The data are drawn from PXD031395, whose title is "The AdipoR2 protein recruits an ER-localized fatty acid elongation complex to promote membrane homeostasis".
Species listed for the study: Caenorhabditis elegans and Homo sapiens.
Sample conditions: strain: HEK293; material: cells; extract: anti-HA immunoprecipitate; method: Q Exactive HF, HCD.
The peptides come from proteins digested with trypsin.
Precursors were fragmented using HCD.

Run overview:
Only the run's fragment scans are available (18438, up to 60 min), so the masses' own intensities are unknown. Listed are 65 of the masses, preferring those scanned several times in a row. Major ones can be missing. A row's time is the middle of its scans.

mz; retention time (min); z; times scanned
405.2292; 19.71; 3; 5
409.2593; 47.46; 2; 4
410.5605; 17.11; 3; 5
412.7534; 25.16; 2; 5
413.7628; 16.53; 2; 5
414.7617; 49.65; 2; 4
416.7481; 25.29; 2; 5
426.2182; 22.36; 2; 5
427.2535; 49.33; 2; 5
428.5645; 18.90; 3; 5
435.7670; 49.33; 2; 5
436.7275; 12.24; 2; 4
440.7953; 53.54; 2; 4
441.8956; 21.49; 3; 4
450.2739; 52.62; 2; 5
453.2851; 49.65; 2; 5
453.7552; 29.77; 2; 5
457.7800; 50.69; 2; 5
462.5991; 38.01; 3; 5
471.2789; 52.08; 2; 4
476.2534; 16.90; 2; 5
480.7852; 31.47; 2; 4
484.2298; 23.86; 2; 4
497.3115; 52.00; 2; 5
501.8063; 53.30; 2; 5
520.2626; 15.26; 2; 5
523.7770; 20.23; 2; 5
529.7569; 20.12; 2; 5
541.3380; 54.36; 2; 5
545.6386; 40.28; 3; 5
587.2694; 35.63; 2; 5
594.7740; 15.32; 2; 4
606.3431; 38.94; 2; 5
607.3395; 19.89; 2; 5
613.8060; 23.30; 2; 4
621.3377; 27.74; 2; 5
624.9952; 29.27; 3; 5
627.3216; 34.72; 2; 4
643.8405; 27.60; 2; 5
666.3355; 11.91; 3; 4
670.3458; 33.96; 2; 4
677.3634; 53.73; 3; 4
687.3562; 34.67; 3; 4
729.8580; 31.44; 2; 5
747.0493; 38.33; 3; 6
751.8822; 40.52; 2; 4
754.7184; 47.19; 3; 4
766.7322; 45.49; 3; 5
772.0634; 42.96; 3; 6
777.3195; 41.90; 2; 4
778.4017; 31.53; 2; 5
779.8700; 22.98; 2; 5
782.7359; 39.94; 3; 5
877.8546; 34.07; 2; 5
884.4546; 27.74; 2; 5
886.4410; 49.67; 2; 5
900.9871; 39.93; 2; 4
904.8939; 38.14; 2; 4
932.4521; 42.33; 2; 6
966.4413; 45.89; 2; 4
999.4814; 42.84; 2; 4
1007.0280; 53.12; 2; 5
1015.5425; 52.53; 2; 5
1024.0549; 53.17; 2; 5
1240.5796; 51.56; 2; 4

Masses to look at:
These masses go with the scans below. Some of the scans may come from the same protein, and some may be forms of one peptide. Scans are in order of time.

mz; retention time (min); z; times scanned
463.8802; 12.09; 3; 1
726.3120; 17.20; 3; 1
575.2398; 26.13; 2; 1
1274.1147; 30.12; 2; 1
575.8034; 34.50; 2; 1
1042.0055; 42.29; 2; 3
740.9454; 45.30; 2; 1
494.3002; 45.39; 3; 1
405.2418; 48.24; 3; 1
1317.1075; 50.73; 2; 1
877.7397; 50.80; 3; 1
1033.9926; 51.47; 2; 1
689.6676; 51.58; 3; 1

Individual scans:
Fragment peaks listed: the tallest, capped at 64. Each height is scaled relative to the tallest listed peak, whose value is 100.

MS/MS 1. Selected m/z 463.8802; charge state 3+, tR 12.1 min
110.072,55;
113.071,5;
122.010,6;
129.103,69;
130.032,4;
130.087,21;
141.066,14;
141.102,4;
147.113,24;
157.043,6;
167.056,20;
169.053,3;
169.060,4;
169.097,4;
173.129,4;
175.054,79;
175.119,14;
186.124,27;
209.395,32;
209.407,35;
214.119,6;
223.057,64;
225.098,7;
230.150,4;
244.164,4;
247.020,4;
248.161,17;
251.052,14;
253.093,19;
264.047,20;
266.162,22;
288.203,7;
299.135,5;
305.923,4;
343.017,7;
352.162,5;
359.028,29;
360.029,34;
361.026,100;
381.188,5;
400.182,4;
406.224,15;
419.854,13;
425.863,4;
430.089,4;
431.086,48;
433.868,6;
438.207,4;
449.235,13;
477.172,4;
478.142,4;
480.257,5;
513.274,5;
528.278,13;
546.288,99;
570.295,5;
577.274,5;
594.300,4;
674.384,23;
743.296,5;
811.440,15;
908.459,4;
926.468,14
Candidate sequences:
1. TC[Methylthio]NVDHKPSNTK (confidence 0.99)
From: Immunoglobulin heavy constant gamma 4 (IGHG4, P01861) (or a close relative)
Peak annotations:
110.07	H immonium
129.10	y1-H2O
130.09	y1-NH3
147.11	y1
223.06	a2
230.15	y2-H2O
248.16	y2
251.05	b2
299.14	int PSN
352.16	int VDH
381.19	int DHK
400.18	int PSNT
406.22	y7 2+
449.24	y4
478.14	int C[Methylthio]NVD
480.26	int VDHK
513.27	y9 2+
528.28	y5-H2O
546.29	y5
570.30	y10 2+
674.38	y6
811.44	y7
908.46	y8-H2O
926.47	y8

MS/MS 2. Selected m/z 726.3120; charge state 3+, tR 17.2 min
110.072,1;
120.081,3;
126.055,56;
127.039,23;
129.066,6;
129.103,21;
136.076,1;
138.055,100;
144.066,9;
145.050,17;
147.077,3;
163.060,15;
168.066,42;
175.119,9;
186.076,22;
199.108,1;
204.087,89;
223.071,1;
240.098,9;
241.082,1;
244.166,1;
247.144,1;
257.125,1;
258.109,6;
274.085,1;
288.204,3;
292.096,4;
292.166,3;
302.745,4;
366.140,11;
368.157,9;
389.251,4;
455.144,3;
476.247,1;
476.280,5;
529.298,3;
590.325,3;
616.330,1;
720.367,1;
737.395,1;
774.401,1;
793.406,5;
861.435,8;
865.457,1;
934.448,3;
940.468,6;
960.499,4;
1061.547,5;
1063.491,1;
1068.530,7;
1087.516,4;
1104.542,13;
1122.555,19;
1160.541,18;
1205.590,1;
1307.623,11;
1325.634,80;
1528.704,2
Candidate sequences:
1. EQQFN[Glycan:HexNAc2Hex4]STIR (confidence 0.90)
Peak annotations:
120.08	F immonium
138.06	oxonium HexNAc fragment
144.07	oxonium HexNAc fragment
168.07	oxonium HexNAc-2H2O
175.12	y1
186.08	oxonium HexNAc-H2O
204.09	oxonium HexNAc
240.10	b2-H2O
241.08	b2-NH3
257.13	int QQ
258.11	b2
288.20	y2
366.14	oxonium HexHexNAc
368.16	b3-H2O
389.25	y3
476.28	y4
590.33	y5
720.37	y6-NH3
737.40	y6
865.46	y7
1122.56	Y0
1325.63	Y1
1528.70	Y2

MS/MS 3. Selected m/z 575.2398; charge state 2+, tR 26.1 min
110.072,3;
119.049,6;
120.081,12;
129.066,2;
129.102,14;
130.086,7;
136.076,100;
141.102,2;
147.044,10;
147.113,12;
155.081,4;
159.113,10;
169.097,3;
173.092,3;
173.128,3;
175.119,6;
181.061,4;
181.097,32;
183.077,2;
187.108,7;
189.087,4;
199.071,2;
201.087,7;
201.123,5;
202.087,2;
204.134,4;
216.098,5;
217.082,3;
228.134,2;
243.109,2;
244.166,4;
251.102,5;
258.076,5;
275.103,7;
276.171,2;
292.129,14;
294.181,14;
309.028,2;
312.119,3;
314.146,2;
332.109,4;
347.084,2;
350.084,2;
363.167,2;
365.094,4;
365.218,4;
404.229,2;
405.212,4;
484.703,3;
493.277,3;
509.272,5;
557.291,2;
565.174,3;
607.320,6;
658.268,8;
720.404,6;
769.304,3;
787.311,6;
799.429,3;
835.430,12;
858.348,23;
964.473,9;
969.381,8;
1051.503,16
Candidate sequences:
1. YQAEC[Methylthio]SQFK (confidence 0.99)
From: Desmoplakin (DSP, P15924)
Peak annotations:
120.08	F immonium
129.10	y1-H2O
130.09	y1-NH3
136.08	Y immonium
147.11	y1
173.09	int AE-CO
183.08	int AE-H2O
201.09	int AE
216.10	int SQ
275.10	b2-NH3
276.17	y2-H2O
292.13	b2
294.18	y2
347.08	int C[Methylthio]SQ-H2O
350.08	int AEC[Methylthio]
363.17	b3
365.09	int C[Methylthio]SQ
404.23	y3-H2O
405.21	y3-NH3
484.70	y8-H2O 2+
509.27	y4
658.27	y5
769.30	y6-H2O
787.31	y6
858.35	y7
969.38	y8-NH3
Apparently also in the isolation window: VSEDLNQAFK (2+, m/z 575.79): b2 187.11, y3 365.22, y4 493.28, y5 607.32, y6 720.40, y7 835.43, y8 964.47, y9 1051.50

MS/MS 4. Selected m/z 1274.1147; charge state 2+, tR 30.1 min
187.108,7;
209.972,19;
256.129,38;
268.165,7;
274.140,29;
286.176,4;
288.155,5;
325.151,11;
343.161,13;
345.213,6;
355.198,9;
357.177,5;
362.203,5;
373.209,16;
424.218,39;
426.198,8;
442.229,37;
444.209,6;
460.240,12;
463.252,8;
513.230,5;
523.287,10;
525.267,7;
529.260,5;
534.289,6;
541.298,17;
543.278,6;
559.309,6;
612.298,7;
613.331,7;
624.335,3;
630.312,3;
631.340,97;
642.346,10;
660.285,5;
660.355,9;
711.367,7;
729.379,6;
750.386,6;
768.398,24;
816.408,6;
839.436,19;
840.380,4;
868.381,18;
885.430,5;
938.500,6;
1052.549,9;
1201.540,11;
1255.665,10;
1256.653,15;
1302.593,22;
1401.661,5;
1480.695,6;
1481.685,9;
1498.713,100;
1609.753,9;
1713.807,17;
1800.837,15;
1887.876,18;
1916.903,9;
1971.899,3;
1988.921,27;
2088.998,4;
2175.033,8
Candidate sequences:
1. SSVVSVTSSSQPVTC[Methylthio]NVAHPATNTK (confidence 0.99)
Peak annotations:
187.11	int SV
256.13	b3-H2O
268.17	int SVV-H2O
274.14	b3
286.18	int SVV
288.16	int SVT
345.21	a4
355.20	b4-H2O
362.20	y3
373.21	b4
442.23	b5-H2O
460.24	b5
463.25	y4
534.29	y5
541.30	b6-H2O
559.31	b6
613.33	y6-H2O
631.34	y6
642.35	b7-H2O
660.29	int PVTC[Methylthio]NV
660.36	b7
729.38	b8-H2O
750.39	y7-H2O
768.40	y7
816.41	b9-H2O
839.44	y8
938.50	y9
1052.55	y10
1201.54	y11
1302.59	y12
1401.66	y13
1480.70	y14-H2O
1481.69	y14-NH3
1498.71	y14
1609.75	y15-NH3
1713.81	y16
1800.84	y17
1887.88	y18
1971.90	y19-NH3
1988.92	y19
2175.03	y21

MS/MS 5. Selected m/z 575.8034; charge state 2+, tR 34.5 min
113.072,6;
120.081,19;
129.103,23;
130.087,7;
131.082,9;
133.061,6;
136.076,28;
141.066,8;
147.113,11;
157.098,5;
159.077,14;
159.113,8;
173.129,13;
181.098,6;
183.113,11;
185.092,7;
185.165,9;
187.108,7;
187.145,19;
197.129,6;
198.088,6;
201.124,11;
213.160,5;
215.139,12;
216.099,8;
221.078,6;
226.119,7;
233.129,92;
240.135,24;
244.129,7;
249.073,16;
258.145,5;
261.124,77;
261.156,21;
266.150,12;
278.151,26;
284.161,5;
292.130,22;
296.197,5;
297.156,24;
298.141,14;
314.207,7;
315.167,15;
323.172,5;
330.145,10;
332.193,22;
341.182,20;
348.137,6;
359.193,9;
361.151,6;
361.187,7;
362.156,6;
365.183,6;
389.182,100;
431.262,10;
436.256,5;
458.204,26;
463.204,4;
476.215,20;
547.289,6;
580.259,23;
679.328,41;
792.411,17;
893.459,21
Candidate sequences:
1. GTVTIVC[Methylthio]VANK (confidence 0.99)
Peak annotations:
129.10	y1-H2O
130.09	y1-NH3
131.08	a2
141.07	b2-H2O
147.11	y1
159.08	b2
240.14	b3-H2O
244.13	y2-NH3
258.15	b3
261.16	y2
296.20	int VTI-H2O
314.21	int VTI
315.17	y3-NH3
332.19	y3
341.18	b4-H2O
359.19	b4
362.16	int IVC[Methylthio]
431.26	y4
463.20	int TIVC[Methylthio]
547.29	y10 2+
580.26	y5
679.33	y6
792.41	y7
893.46	y8

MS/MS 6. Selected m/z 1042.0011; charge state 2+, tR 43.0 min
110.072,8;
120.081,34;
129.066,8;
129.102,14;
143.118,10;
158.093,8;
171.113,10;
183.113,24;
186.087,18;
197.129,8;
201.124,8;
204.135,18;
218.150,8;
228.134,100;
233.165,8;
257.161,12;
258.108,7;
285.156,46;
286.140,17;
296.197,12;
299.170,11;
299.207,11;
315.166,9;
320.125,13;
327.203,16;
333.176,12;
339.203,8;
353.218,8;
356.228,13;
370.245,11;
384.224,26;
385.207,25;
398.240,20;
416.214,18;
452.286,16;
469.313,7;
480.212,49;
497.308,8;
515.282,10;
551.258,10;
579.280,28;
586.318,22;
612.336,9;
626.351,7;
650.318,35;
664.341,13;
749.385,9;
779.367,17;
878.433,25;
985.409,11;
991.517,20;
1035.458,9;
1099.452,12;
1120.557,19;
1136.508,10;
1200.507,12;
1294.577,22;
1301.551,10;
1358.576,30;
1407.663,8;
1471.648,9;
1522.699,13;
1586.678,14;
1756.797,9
Candidate sequences:
1. GAVVGIDLGTTNSC[Methylthio]VAVM[Oxidation]EGK (confidence 0.99)
From: Stress-70 protein, mitochondrial (HSPA9, P38646)
Peak annotations:
129.07	b2
129.10	y1-H2O
143.12	int AV-CO
171.11	int AV
204.14	y2
228.13	b3
286.14	int GID
299.21	a4
315.17	y3-H2O
327.20	b4
333.18	y3
356.23	a5
384.22	b5
385.21	int VGID
416.21	y4-CH4SO
469.31	a6
480.21	y4
497.31	b6
515.28	y5-CH4SO
579.28	y5
586.32	y6-CH4SO
612.34	b7
650.32	y6
749.39	y7
985.41	y9
1035.46	y10-CH4SO
1099.45	y10
1136.51	y11-CH4SO
1200.51	y11
1294.58	y13-CH4SO
1301.55	y12
1358.58	y13
1407.66	y14-CH4SO
1471.65	y14
1586.68	y15
1756.80	y17

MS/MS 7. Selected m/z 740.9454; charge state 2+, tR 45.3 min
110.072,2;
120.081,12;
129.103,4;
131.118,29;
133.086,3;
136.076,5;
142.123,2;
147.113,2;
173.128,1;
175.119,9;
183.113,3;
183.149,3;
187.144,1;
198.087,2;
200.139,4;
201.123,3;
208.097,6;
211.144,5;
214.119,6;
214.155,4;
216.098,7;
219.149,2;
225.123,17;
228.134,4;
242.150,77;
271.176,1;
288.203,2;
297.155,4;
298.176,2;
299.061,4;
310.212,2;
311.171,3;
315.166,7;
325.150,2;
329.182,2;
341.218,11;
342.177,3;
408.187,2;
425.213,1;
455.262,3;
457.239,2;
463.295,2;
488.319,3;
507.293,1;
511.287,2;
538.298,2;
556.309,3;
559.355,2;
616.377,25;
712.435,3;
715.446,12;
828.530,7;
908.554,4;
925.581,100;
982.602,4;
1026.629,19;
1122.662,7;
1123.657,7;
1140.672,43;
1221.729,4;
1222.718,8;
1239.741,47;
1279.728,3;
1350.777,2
Candidate sequences:
1. LQVNTPLVGASLLR (confidence 0.99)
From: BPI fold-containing family A member 1 (BPIFA1, Q9NP55)
Peak annotations:
173.13	int SL-CO
175.12	y1
183.11	int SL-H2O
183.15	int PL-CO
198.09	int NT-H2O
200.14	int QV-CO
201.12	int SL
211.14	int PL
214.12	int VN
214.16	a2
216.10	int NT
225.12	b2-NH3
228.13	int QV
242.15	b2
271.18	y2-NH3
288.20	y2
297.16	int VNT-H2O
310.21	int PLV
315.17	int VNT
329.18	int GASL
341.22	b3
342.18	int QVN
455.26	b4
463.30	y9 2+
488.32	y4
538.30	b5-H2O
556.31	b5
559.36	y5
616.38	y6
715.45	y7
828.53	y8
908.55	y9-NH3
925.58	y9
1026.63	y10
1122.66	y11-H2O
1123.66	y11-H2O M+1
1140.67	y11
1221.73	y12-H2O
1222.72	y12-NH3
1239.74	y12
1350.78	y13-NH3

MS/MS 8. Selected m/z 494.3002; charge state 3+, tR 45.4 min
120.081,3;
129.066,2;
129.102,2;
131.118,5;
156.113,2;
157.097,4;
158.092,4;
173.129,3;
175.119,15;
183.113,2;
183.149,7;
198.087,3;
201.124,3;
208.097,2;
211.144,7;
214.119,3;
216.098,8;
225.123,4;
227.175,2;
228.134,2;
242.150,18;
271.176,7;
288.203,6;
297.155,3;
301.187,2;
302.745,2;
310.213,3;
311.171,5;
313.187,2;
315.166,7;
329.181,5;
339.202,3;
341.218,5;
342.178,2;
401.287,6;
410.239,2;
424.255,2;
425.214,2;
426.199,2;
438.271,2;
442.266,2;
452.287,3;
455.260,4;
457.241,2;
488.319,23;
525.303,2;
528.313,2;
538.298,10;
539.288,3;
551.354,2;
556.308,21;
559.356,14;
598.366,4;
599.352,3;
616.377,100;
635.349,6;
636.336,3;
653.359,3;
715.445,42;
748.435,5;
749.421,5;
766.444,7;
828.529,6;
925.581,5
Same neutral mass as scan 7, at another charge and at about the same time. Recurring here: that scan's y1, y2, y4, y5, y6, y7, y8 and y9.
Candidate sequences:
1. LQVNTPLVGASLLR (confidence 0.99)
From: BPI fold-containing family A member 1 (BPIFA1, Q9NP55)
Peak annotations:
129.07	int GA
129.10	int VG-CO
157.10	int VG
158.09	y1-NH3
173.13	int SL-CO
175.12	y1
183.11	int SL-H2O
183.15	int PL-CO
198.09	int NT-H2O
201.12	int SL
211.14	int PL
214.12	int VN
216.10	int NT
225.12	b2-NH3
227.18	int LL
228.13	int QV
242.15	b2
271.18	y2-NH3
288.20	y2
297.16	int VNT-H2O
310.21	int PLV
315.17	int VNT
329.18	int GASL
341.22	b3
342.18	int QVN
401.29	y3
438.27	int PLVGA
455.26	b4
488.32	y4
525.30	int PLVGAS
528.31	a5
538.30	b5-H2O
556.31	b5
559.36	y5
598.37	y6-H2O
599.35	y6-NH3
616.38	y6
635.35	b6-H2O
636.34	b6-NH3
653.36	b6
715.45	y7
748.44	b7-H2O
749.42	b7-NH3
766.44	b7
828.53	y8
925.58	y9

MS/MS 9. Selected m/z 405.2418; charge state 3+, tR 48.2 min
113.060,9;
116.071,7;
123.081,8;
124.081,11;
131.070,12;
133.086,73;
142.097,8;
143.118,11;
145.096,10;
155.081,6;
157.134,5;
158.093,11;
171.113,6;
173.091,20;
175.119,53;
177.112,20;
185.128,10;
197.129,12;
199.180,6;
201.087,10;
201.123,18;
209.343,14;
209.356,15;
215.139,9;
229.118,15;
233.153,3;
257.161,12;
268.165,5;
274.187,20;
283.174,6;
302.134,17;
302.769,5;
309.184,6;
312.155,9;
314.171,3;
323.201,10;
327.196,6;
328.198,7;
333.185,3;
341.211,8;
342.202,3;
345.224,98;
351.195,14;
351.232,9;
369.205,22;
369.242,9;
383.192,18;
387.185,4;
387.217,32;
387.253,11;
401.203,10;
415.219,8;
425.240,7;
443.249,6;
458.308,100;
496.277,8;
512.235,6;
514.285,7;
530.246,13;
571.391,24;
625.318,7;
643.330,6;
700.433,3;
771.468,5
Candidate sequences:
1. LDITAEILAVR (confidence 0.99)
From: BPI fold-containing family A member 1 (BPIFA1, Q9NP55)
Peak annotations:
143.12	int AV-CO
145.10	int TA-CO
155.08	int TA-H2O
157.13	int LA-CO
158.09	y1-NH3
171.11	int AV
173.09	int TA
175.12	y1
185.13	int LA
197.13	int IT-H2O
201.09	int AE
201.12	a2
215.14	int IT
229.12	b2
257.16	y2-NH3
274.19	y2
302.13	int TAE
314.17	int AEI
328.20	y3-NH3
342.20	b3
345.22	y3
401.20	int DITA
415.22	int ITAE
425.24	b4-H2O
443.25	b4
458.31	y4
496.28	b5-H2O
514.29	b5
571.39	y5
625.32	b6-H2O
643.33	b6
700.43	y6
771.47	y7

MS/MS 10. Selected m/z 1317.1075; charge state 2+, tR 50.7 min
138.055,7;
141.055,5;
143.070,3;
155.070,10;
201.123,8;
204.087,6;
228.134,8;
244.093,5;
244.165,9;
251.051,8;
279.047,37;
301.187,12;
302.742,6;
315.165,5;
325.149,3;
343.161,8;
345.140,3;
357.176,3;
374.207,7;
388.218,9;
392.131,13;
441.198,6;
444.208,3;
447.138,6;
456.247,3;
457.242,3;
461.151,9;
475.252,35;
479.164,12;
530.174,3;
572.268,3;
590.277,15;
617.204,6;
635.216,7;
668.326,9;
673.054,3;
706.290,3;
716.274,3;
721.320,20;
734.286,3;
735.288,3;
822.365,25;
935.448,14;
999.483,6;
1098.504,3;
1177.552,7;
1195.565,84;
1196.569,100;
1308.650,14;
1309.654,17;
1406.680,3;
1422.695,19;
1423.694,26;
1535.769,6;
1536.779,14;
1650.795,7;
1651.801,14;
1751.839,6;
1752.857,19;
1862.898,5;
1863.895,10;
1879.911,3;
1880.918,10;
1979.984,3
Candidate sequences:
1. C[Methylthio]ELSSSVQTDINLPYLTMDSSGPK with an M+2 precursor (confidence 0.99)
From: Stress-70 protein, mitochondrial (HSPA9, P38646)
Peak annotations:
201.12	int LS
228.13	int VQ
244.17	y2
251.05	a2
279.05	b2
301.19	y3
315.17	int SVQ
343.16	int DIN
345.14	int QTD
374.21	int LPY
388.22	y4
392.13	b3
444.21	int VQTD
456.25	int DINL
457.24	y5-H2O
461.15	b4-H2O
475.25	y5
479.16	b4
572.27	y6-H2O
590.28	y6
635.22	b6-H2O
721.32	y7
734.29	b7-H2O
735.29	b7-H2O M+1
822.37	y8
935.45	y9
1098.50	y10
1177.55	y11-H2O
1195.57	y11
1196.57	y11 M+1
1308.65	y12
1309.65	y12 M+1
1422.70	y13
1423.69	y13 M+1
1535.77	y14
1536.78	y14 M+1
1650.80	y15
1651.80	y15 M+1
1751.84	y16
1752.86	y16 M+1
1862.90	y17-NH3
1863.90	y17-NH3 M+1
1879.91	y17
1880.92	y17 M+1

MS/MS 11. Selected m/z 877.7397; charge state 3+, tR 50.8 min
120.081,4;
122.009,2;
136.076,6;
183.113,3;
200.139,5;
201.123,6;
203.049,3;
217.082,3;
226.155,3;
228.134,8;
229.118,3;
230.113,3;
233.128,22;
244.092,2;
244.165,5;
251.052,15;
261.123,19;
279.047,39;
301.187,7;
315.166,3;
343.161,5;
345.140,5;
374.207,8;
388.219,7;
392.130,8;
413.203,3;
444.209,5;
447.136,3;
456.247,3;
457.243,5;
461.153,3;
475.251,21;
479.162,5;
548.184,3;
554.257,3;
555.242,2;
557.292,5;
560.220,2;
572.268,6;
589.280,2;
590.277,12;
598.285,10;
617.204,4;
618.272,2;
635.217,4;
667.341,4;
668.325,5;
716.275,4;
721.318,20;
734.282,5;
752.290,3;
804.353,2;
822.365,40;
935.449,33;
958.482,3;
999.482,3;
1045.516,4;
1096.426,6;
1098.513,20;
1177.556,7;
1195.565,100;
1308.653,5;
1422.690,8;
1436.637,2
Candidate sequences:
1. C[Methylthio]ELSSSVQTDINLPYLTMDSSGPK (confidence 0.99)
From: Stress-70 protein, mitochondrial (HSPA9, P38646)
Peak annotations:
122.01	a1
136.08	Y immonium
183.11	int LS-H2O
200.14	int VQ-CO
201.12	int LS
217.08	int TD
226.16	y2-H2O
228.13	int VQ
229.12	int DI
230.11	int QT
233.13	int PY-CO
244.17	y2
251.05	a2
261.12	int PY
279.05	b2
301.19	y3
315.17	int SVQ
343.16	int DIN
345.14	int QTD
374.21	int LPY
388.22	y4
392.13	b3
444.21	int VQTD
456.25	int DINL
457.24	y5-H2O
461.15	b4-H2O
475.25	y5
479.16	b4
548.18	b5-H2O
572.27	y6-H2O
589.28	y11-H2O 2+
590.28	y6
598.29	y11 2+
635.22	b6-H2O
721.32	y7
734.28	b7-H2O
752.29	b7
804.35	y8-H2O
822.37	y8
935.45	y9
1096.43	b10
1098.51	y10
1177.56	y11-H2O
1195.57	y11
1308.65	y12
1422.69	y13
1436.64	b13

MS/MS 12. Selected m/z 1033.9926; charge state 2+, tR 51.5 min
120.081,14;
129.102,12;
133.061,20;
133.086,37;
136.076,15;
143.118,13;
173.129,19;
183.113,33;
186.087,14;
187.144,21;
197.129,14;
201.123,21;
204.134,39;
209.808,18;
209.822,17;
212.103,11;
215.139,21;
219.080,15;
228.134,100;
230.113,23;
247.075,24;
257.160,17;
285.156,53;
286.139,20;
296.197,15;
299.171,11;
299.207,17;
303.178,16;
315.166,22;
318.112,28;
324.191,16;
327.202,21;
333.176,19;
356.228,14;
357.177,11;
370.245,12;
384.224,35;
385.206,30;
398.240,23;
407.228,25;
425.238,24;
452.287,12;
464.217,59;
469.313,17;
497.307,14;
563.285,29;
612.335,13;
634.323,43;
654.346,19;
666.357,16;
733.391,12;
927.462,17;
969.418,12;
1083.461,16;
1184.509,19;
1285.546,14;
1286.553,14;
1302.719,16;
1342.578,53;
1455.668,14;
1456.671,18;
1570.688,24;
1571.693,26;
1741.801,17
Compared with scan 6, this peptide measures about 16.02 Da lighter. The peaks in common include scan 6's b3, b4, b5, b6, b7, y2 and y3. Shifted by that mass: scan 6's y11 to 1184.51, y12 to 1285.55, y13 to 1342.58, y15 to 1570.69.
Candidate sequences:
1. GAVVGIDLGTTNSC[Methylthio]VAVMEGK (confidence 0.90)
From: Stress-70 protein, mitochondrial (HSPA9, P38646)
Peak annotations:
129.10	y1-H2O
204.13	y2
228.13	b3
286.14	int GID
299.21	a4
315.17	y3-H2O
318.11	int MEG
327.20	b4
333.18	y3
356.23	a5
384.22	b5
385.21	int VGID
464.22	y4
469.31	a6
497.31	b6
563.29	y5
612.34	b7
634.32	y6
733.39	y7
969.42	y9
1083.46	y10
1184.51	y11
1285.55	y12
1286.55	y12 M+1
1342.58	y13
1455.67	y14
1456.67	y14 M+1
1570.69	y15
1571.69	y15 M+1

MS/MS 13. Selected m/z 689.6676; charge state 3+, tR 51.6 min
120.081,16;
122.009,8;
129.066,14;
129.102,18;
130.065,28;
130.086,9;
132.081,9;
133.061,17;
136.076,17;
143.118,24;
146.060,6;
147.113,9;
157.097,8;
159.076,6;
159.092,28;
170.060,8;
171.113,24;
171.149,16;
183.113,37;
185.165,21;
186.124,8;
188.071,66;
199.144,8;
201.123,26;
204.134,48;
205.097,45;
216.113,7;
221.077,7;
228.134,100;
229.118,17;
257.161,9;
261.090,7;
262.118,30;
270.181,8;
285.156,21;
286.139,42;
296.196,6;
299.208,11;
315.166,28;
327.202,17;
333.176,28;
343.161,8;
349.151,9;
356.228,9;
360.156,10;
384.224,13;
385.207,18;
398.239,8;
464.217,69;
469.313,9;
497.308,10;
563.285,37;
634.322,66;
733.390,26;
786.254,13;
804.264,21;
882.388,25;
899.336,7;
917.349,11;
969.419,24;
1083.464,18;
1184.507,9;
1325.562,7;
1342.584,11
The same neutral mass as scan 12, at another charge and at about the same time. Recurring here: that scan's y4, y5, y6, y7, y9, y10, y11 and y13.
Candidate sequences:
1. GAVVGIDLGTTNSC[Methylthio]VAVMEGK (confidence 0.99)
From: Stress-70 protein, mitochondrial (HSPA9, P38646)
Peak annotations:
129.07	b2
129.10	y1-H2O
130.09	y1-NH3
143.12	int AV-CO
147.11	y1
157.10	int VG
159.08	int GT
171.11	int AV
171.15	int VV-CO
186.12	y2-H2O
199.14	int VV
201.12	int ID-CO
204.13	y2
228.13	b3
229.12	int ID
261.09	int ME
270.18	int AVV
286.14	int GID
299.21	a4
315.17	y3-H2O
327.20	b4
333.18	y3
356.23	a5
360.16	int VME
384.22	b5
385.21	int VGID
464.22	y4
469.31	a6
497.31	b6
563.29	y5
634.32	y6
733.39	y7
882.39	y8
969.42	y9
1083.46	y10
1184.51	y11
1325.56	y13-NH3
1342.58	y13

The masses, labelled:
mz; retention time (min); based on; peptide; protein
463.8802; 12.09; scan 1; TC[Methylthio]NVDHKPSNTK; IGHG4 (or a close relative)
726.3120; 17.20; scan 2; EQQFN[Glycan:HexNAc2Hex4]STIR; -
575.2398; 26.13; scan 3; YQAEC[Methylthio]SQFK; DSP
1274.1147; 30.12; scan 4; SSVVSVTSSSQPVTC[Methylthio]NVAHPATNTK; -
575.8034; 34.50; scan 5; GTVTIVC[Methylthio]VANK; -
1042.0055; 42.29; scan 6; GAVVGIDLGTTNSC[Methylthio]VAVM[Oxidation]EGK; HSPA9
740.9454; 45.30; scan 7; LQVNTPLVGASLLR; BPIFA1
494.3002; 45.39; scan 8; LQVNTPLVGASLLR; BPIFA1
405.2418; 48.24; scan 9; LDITAEILAVR; BPIFA1
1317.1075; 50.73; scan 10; C[Methylthio]ELSSSVQTDINLPYLTMDSSGPK with an M+2 precursor; HSPA9
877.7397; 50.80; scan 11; C[Methylthio]ELSSSVQTDINLPYLTMDSSGPK; HSPA9
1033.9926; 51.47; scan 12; GAVVGIDLGTTNSC[Methylthio]VAVMEGK; HSPA9
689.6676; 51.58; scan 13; GAVVGIDLGTTNSC[Methylthio]VAVMEGK; HSPA9

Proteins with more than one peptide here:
- Scans 6, 10, 11, 12 and 13: 2 peptides of Stress-70 protein, mitochondrial (HSPA9, P38646). These scans cover residues 53-73 and 317-340 of its 679 residues.
- Scans 7, 8 and 9: 2 peptides of BPI fold-containing family A member 1 (BPIFA1, Q9NP55). These scans cover residues 139-152 and 157-167 of its 256 residues.